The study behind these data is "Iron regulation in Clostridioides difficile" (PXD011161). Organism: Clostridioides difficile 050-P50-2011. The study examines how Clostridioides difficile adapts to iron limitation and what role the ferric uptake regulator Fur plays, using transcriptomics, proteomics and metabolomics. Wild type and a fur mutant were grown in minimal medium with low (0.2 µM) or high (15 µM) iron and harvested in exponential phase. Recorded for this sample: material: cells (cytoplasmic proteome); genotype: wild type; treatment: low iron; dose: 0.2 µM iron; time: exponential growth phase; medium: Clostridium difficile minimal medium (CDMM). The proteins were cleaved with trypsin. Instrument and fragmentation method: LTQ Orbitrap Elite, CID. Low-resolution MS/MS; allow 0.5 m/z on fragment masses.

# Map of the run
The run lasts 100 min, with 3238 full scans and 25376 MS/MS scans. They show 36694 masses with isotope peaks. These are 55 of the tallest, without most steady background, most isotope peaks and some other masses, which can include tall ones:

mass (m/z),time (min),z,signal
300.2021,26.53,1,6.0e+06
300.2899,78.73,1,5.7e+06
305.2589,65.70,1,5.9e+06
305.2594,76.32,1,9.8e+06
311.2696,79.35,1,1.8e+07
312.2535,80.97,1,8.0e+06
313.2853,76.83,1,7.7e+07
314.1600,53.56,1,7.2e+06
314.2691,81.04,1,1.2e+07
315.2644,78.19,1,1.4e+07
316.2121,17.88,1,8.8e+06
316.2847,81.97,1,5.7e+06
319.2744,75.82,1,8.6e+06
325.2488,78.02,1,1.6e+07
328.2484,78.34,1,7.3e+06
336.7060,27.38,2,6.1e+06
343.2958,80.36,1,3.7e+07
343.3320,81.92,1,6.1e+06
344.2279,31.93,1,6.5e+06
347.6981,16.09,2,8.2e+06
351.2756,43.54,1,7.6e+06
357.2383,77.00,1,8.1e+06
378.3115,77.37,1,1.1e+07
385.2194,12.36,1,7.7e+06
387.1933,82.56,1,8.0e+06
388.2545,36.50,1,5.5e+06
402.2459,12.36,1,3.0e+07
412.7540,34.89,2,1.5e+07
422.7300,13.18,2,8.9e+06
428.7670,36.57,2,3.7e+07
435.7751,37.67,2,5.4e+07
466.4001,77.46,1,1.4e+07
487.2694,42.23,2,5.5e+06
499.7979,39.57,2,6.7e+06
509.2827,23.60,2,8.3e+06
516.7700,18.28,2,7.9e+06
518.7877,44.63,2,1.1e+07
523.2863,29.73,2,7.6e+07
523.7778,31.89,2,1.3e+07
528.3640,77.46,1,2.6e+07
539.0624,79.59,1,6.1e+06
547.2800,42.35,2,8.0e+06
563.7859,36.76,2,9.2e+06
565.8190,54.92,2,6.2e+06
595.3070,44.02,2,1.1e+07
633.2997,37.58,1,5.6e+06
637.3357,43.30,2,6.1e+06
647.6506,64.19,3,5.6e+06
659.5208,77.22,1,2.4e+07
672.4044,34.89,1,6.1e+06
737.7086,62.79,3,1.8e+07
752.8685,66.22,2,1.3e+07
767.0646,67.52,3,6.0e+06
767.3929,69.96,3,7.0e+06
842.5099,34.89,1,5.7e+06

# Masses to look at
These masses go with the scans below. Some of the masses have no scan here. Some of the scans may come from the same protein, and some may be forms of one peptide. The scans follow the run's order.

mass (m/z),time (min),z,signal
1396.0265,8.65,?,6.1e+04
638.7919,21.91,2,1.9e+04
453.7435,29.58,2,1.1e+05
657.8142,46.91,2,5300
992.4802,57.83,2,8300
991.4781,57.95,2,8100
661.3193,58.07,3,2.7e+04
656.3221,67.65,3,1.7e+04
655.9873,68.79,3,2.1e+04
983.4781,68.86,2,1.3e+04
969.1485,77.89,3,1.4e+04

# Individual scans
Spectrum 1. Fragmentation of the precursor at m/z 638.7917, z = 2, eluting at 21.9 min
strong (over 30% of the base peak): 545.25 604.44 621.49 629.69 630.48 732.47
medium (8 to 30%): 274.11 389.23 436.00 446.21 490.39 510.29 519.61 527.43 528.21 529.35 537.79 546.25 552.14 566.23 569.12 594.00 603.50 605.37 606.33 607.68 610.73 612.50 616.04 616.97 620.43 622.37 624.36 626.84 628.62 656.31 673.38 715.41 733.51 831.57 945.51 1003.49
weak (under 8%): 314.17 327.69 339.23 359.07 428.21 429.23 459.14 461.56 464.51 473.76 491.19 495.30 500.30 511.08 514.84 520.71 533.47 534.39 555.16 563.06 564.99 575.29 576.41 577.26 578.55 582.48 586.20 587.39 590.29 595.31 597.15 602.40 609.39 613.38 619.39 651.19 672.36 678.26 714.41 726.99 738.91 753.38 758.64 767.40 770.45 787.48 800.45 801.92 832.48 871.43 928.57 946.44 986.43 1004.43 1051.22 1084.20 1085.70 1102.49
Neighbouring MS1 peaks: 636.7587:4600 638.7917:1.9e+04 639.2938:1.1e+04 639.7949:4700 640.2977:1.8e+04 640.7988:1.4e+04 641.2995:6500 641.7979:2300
Annotated peaks: y2 = 274.11, b3-H2O = 314.17, y3 = 389.23, b4-H2O = 428.21, b4 = 446.21, y4 = 490.39, b5-H2O = 527.43, y9^2 = 537.79, b5 = 545.25, b5 13C = 546.25, y5-NH3 = 587.39, y5 = 604.44, y5 13C = 605.37, precursor-H2O^2 = 629.69, b6-NH3 = 656.31, b6 = 673.38, y6-H2O = 714.41, y6-NH3 = 715.41, y6 = 732.47, y6 13C = 733.51, b7-NH3 = 770.45, b7 = 787.48, y7 = 831.57, y7 13C = 832.48, b8-NH3 = 871.43, y8-NH3 = 928.57, y8 = 945.51, y8 13C = 946.44, b9-NH3 = 986.43, b9 = 1003.49, b9 13C = 1004.43, b10 = 1102.49
Leading candidate: DSENVQNTDVR - high
From: Cation efflux protein (fieF_1, A0AB74R528)

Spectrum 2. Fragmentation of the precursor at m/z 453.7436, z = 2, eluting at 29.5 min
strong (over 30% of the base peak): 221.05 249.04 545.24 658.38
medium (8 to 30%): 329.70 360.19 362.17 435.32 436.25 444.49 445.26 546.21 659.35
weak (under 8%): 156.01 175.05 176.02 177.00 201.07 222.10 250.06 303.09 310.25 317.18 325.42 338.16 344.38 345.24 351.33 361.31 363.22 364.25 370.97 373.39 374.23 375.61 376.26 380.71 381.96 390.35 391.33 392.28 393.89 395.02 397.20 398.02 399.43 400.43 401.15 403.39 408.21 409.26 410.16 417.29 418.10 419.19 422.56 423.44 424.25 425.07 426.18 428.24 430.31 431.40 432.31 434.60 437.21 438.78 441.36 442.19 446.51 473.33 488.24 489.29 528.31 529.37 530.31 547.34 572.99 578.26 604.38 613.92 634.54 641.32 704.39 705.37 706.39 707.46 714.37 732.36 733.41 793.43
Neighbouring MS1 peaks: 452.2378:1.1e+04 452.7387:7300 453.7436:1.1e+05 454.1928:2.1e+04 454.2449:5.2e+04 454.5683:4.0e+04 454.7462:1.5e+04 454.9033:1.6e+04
Annotated peaks: y1 = 175.05, a2 = 221.05, b2 = 249.04, y6^2 = 329.70, y3 = 360.19, y3 13C = 361.31, b3 = 362.17, b3 13C = 363.22, y7^2 = 403.39, b4 = 419.19, precursor-H2O^2 = 444.49, y4 = 488.24, y4 13C = 489.29, b5-H2O = 529.37, y5 = 545.24, y5 13C = 546.21, y6-NH3 = 641.32, y6 = 658.38, y6 13C = 659.35, b7 = 732.36, b7 13C = 733.41
Leading candidate: TFLGQGQR - high
From: Iron ABC transporter permease (KRQ00_002377, A0A9P3YS26)

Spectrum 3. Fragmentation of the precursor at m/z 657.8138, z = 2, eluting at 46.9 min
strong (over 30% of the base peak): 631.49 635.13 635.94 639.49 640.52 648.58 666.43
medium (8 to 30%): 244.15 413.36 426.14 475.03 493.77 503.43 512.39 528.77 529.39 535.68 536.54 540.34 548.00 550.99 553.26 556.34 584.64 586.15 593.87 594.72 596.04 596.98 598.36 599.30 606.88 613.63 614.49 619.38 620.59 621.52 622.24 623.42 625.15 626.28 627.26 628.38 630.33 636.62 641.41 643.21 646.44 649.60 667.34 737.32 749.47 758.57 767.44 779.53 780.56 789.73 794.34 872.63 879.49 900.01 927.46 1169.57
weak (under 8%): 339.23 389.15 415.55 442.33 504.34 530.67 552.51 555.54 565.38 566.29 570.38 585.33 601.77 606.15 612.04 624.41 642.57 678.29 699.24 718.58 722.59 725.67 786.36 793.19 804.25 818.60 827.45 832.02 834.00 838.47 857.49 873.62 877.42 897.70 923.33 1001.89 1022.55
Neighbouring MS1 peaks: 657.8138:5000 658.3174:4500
Annotated peaks: b3-H2O = 389.15, y4 = 503.43, y4 13C = 504.34, b5-H2O = 631.49, precursor-H2O^2 = 648.58, y5 = 666.43, y5 13C = 667.34, y6 = 779.53, y6 13C = 780.56, b6-H2O = 794.34, b7 = 927.46
Leading candidate: EYNEIYDIQK - fairly high
From: Dihydroorotate dehydrogenase B (NAD(+)), catalytic subunit (pyrD, Q18CS6)

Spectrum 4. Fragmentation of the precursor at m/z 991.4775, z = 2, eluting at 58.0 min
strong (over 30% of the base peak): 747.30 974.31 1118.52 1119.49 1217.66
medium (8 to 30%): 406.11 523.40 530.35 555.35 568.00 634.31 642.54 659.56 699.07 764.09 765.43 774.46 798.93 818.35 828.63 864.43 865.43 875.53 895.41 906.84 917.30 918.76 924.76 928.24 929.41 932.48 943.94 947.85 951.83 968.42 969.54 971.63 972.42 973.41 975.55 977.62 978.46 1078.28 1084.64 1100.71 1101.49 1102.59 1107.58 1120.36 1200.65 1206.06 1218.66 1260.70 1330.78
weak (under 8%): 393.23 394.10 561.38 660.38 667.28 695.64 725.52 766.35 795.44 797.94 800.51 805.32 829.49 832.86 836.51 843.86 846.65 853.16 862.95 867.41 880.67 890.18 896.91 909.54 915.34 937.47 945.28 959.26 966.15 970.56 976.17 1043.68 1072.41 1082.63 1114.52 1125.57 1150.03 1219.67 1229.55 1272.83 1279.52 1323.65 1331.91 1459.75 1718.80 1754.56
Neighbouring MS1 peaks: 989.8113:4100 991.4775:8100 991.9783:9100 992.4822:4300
Annotated peaks: b4 = 523.40, y5 = 530.35, b5-H2O = 634.31, y6 = 659.56, y6 13C = 660.38, b6-H2O = 747.30, b6 = 765.43, b6 13C = 766.35, y7 = 774.46, a7 = 836.51, b7 = 864.43, b7 13C = 865.43, y8 = 875.53, b9 = 1107.58, y10 = 1118.52, y10 13C = 1119.49, y11-NH3 = 1200.65, y11 = 1217.66, y11 13C = 1218.66, b11 = 1323.65, y12 = 1330.78, y12 13C = 1331.91, y13 = 1459.75, y15-NH3 = 1718.80
Leading candidate: VFEM(+15.99)ELVENTDENGVLK - high
From: L-2-amino-thiazoline-4-carboxylic acid hydrolase (KRQ00_001502, A0A9P3YQM8)

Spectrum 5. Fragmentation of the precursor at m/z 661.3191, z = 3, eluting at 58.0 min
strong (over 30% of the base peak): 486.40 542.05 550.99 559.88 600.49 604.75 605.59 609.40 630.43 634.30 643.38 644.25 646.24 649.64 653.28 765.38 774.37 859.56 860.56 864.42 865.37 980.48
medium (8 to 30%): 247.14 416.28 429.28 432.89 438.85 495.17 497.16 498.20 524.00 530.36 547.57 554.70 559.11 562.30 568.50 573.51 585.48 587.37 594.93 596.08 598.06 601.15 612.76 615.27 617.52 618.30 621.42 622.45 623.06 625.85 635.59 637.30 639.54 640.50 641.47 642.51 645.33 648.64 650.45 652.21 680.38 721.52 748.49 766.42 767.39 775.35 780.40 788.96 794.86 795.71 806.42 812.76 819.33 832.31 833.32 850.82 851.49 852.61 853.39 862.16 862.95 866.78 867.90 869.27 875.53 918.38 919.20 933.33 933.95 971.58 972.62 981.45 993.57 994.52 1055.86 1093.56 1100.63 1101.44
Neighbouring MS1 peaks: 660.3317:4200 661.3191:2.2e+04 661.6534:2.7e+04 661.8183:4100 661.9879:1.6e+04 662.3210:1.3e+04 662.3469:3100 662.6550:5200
The same neutral mass as scan 4, in a different charge state and at about the same time. The peaks in common include that scan's b6, b7, y5, y7 and y8.
Annotated peaks: b2 = 247.14, y4 = 416.28, y9^2 or a4 = 495.17, y5 = 530.36, y10^2 = 559.88, b10^2 = 604.75, y11^2 = 609.40, b5 = 652.21, b11-H2O^2 = 653.28, b6 = 765.38, b6 13C = 766.42, y7 = 774.37, y7 13C = 775.35, b15^2 = 862.16, b7 = 864.42, b7 13C = 865.37, y8 = 875.53, b16^2 = 918.38, b8 = 993.57, b8 13C = 994.52
Leading candidate: VFEM(+15.99)ELVENTDENGVLK - high
From: L-2-amino-thiazoline-4-carboxylic acid hydrolase (KRQ00_001502, A0A9P3YQM8)

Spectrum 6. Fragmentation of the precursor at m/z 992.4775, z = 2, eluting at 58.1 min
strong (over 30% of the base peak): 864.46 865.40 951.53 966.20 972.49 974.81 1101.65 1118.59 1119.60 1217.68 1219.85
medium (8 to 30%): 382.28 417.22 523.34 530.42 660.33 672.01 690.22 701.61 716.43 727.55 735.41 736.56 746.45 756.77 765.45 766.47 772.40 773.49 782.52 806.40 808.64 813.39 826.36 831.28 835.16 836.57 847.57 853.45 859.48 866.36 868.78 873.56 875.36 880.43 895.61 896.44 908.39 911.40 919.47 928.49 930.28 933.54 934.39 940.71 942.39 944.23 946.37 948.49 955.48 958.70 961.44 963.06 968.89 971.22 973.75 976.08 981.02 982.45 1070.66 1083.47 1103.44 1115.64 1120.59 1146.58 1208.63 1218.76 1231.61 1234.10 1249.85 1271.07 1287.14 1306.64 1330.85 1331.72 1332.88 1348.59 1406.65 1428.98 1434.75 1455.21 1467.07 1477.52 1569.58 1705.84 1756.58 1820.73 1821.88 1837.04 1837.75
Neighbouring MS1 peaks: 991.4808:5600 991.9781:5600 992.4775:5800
Annotated peaks: b4 = 523.34, y5 = 530.42, b6 = 765.45, b6 13C = 766.47, a7 = 836.57, b7 = 864.46, y8 = 875.36, y9-NH3 = 972.49, precursor-H2O^2 = 982.45, y10 = 1118.59, y10 13C = 1119.60, b10 = 1208.63, y11 = 1217.68, y11 13C = 1218.76, b11-NH3 = 1306.64, y12 = 1330.85, b12-H2O = 1434.75, b15-NH3 = 1705.84
Leading candidate: VFEM(+15.99)ELVENTDENGVLK via the M+2 peak - high
From: L-2-amino-thiazoline-4-carboxylic acid hydrolase (KRQ00_001502, A0A9P3YQM8)

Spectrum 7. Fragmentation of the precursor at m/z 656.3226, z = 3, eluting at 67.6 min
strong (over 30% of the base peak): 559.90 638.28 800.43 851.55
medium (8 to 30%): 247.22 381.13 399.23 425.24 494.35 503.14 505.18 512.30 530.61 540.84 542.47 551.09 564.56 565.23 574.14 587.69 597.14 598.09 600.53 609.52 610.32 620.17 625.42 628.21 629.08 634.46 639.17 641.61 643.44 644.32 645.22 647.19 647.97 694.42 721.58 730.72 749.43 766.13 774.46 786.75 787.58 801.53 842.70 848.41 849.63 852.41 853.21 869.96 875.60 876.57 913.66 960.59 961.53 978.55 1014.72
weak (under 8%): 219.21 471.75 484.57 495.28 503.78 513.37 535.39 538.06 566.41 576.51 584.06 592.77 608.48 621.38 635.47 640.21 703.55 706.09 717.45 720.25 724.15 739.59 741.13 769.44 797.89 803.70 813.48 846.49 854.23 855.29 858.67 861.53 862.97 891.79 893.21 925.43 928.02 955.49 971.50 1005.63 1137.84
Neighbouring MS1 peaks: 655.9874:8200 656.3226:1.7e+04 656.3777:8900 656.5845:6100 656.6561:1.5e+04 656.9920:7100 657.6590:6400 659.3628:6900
Annotated peaks: a2 = 219.21, b2 = 247.22, y5-H2O = 512.30, y10^2 = 559.90, b10^2 = 597.14, y11^2 = 609.52, y13^2 = 730.72, b6 = 749.43, y7 = 774.46, b7 = 848.41, y15-H2O^2 = 851.55, y8 = 875.60
Leading candidate: VFEMELVENTDENGVLK via the M+1 peak - high
From: L-2-amino-thiazoline-4-carboxylic acid hydrolase (KRQ00_001502, A0A9P3YQM8)

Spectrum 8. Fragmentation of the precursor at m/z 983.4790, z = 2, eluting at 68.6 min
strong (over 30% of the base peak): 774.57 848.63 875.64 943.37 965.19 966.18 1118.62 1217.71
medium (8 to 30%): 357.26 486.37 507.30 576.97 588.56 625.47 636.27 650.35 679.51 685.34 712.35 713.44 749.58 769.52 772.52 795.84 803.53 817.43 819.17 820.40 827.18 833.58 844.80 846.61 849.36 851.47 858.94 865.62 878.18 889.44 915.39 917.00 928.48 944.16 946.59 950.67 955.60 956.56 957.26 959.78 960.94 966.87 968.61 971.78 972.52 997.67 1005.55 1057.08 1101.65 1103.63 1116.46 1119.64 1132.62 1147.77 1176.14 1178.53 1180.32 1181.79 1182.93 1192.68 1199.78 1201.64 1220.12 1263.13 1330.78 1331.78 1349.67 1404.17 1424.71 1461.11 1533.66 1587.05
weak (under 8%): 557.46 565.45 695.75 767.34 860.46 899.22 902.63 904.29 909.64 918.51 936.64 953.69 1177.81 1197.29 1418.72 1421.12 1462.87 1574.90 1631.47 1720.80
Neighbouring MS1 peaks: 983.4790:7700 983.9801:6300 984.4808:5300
Against scan 5, this peptide measures about 15.99 Da lighter. Shared peaks include scan 5's y7 and y8. Moved by the same mass: that scan's b5 to 636.27, b6 to 749.58, b7 to 848.63.
Annotated peaks: b4 = 507.30, b5 = 636.27, b6 = 749.58, y7 = 774.57, b7 = 848.63, y15^2 = 860.46, y8 = 875.64, y10-NH3 = 1101.65, y10 = 1118.62, y10 13C = 1119.64, b10 = 1192.68, y11-H2O = 1199.78, y11 = 1217.71, y12 = 1330.78, b12-H2O = 1418.72
Leading candidate: VFEMELVENTDENGVLK - high
From: L-2-amino-thiazoline-4-carboxylic acid hydrolase (KRQ00_001502, A0A9P3YQM8)

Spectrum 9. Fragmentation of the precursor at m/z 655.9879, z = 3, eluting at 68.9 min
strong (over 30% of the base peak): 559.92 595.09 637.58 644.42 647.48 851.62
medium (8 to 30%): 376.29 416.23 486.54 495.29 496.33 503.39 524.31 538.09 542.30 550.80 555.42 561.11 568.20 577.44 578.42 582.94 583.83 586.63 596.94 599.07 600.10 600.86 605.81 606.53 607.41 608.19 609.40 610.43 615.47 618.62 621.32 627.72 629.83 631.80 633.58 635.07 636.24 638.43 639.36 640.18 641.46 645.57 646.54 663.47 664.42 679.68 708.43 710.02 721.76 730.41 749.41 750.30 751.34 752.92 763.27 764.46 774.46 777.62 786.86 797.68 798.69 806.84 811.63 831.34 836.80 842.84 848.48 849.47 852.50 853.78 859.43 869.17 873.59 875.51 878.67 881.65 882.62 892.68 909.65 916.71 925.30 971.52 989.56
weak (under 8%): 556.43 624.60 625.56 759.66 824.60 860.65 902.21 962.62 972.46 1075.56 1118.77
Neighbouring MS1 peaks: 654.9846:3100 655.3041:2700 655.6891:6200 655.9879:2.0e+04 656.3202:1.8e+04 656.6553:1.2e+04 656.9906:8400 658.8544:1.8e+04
Same neutral mass as scan 8, in a different charge state and at about the same time. Recurring here: scan 8's b5, b6, b7, y7, y8 and y10.
Annotated peaks: b3 = 376.29, y4 = 416.23, y9^2 = 495.29, y10^2 = 559.92, b10^2 = 596.94, y11^2 = 609.40, b5 = 636.24, y13^2 = 730.41, b6 = 749.41, b6 13C = 750.30, y7 = 774.46, b7 = 848.48, b7 13C = 849.47, y15-H2O^2 = 851.62, y8 = 875.51, y9 = 989.56, y10 = 1118.77
Leading candidate: VFEMELVENTDENGVLK - high
From: L-2-amino-thiazoline-4-carboxylic acid hydrolase (KRQ00_001502, A0A9P3YQM8)

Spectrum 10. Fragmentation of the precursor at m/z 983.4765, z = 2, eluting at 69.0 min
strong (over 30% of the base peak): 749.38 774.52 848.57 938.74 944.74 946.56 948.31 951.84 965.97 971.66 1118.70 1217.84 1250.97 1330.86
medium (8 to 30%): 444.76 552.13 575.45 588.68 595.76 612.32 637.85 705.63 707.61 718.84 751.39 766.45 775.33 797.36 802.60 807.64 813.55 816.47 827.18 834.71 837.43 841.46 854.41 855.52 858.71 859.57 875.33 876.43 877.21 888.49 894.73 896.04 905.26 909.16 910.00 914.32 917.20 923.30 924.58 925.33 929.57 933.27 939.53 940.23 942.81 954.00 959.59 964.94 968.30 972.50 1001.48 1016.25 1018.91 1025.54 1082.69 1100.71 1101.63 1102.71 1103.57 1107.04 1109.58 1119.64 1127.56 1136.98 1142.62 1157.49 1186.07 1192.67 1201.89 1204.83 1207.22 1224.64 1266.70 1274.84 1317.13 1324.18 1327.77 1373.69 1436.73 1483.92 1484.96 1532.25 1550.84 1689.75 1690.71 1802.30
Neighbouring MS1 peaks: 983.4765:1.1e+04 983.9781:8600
Same neutral mass as scan 9, at another charge and at about the same time. The peaks in common include scan 9's b6, b7, y7 and y10.
Annotated peaks: b6 = 749.38, y7 = 774.52, y7 13C = 775.33, b7 = 848.57, b8-H2O = 959.59, y10 = 1118.70, y10 13C = 1119.64, b10 = 1192.67, y11 = 1217.84, y12 = 1330.86, b12 = 1436.73, b13 = 1550.84
Leading candidate: VFEMELVENTDENGVLK - fairly high
From: L-2-amino-thiazoline-4-carboxylic acid hydrolase (KRQ00_001502, A0A9P3YQM8)

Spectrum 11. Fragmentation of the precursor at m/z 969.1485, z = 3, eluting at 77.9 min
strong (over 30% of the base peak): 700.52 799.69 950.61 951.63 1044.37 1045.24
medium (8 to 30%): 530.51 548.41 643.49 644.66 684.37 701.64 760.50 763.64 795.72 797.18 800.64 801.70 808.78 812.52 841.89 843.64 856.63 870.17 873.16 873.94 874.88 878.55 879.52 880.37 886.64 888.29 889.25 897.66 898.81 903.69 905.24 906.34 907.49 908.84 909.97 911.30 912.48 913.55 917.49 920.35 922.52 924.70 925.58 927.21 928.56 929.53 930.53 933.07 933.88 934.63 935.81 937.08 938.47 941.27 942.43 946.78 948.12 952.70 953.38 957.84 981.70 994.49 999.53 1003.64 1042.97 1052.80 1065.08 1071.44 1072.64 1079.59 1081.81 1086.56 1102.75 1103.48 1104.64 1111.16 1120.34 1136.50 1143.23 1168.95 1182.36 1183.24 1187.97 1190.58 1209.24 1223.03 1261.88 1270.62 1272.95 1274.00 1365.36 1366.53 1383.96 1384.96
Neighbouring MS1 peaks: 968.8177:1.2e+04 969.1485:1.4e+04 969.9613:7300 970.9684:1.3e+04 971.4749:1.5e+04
Annotated peaks: y4 = 530.51, y5 = 643.49, y6 = 700.52, y6 13C = 701.64, y7 = 799.69, y7 13C = 800.64, b15^2 = 873.94, y8 = 898.81, b16^2 = 917.49, b18^2 = 1003.64, b19-H2O^2 = 1044.37, b20^2 = 1102.75, b11 = 1270.62, b25^2 = 1365.36
Leading candidate: YSNSFNDDDLVIAEYSATVVGLEILR via the M+2 peak - fairly high
From: Global transcriptional regulator CodY (codY, A0A031WD25)

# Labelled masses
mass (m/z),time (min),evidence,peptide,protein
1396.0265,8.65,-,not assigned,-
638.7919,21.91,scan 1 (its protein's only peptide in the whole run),DSENVQNTDVR,Cation efflux protein (A0AB74R528) (rests on one peptide)
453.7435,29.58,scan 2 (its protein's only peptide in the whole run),TFLGQGQR,Iron ABC transporter permease (A0A9P3YS26) (rests on one peptide)
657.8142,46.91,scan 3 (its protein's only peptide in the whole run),EYNEIYDIQK,pyrD (rests on one peptide)
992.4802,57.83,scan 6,VFEM(+15.99)ELVENTDENGVLK via the M+2 peak,L-2-amino-thiazoline-4-carboxylic acid hydrolase (A0A9P3YQM8)
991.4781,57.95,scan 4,VFEM(+15.99)ELVENTDENGVLK,L-2-amino-thiazoline-4-carboxylic acid hydrolase (A0A9P3YQM8)
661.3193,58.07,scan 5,VFEM(+15.99)ELVENTDENGVLK,L-2-amino-thiazoline-4-carboxylic acid hydrolase (A0A9P3YQM8)
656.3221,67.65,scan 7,VFEMELVENTDENGVLK via the M+1 peak,L-2-amino-thiazoline-4-carboxylic acid hydrolase (A0A9P3YQM8)
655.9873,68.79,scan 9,VFEMELVENTDENGVLK,L-2-amino-thiazoline-4-carboxylic acid hydrolase (A0A9P3YQM8)
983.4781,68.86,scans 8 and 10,VFEMELVENTDENGVLK,L-2-amino-thiazoline-4-carboxylic acid hydrolase (A0A9P3YQM8)
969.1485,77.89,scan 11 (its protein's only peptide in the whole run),YSNSFNDDDLVIAEYSATVVGLEILR via the M+2 peak,codY (rests on one peptide)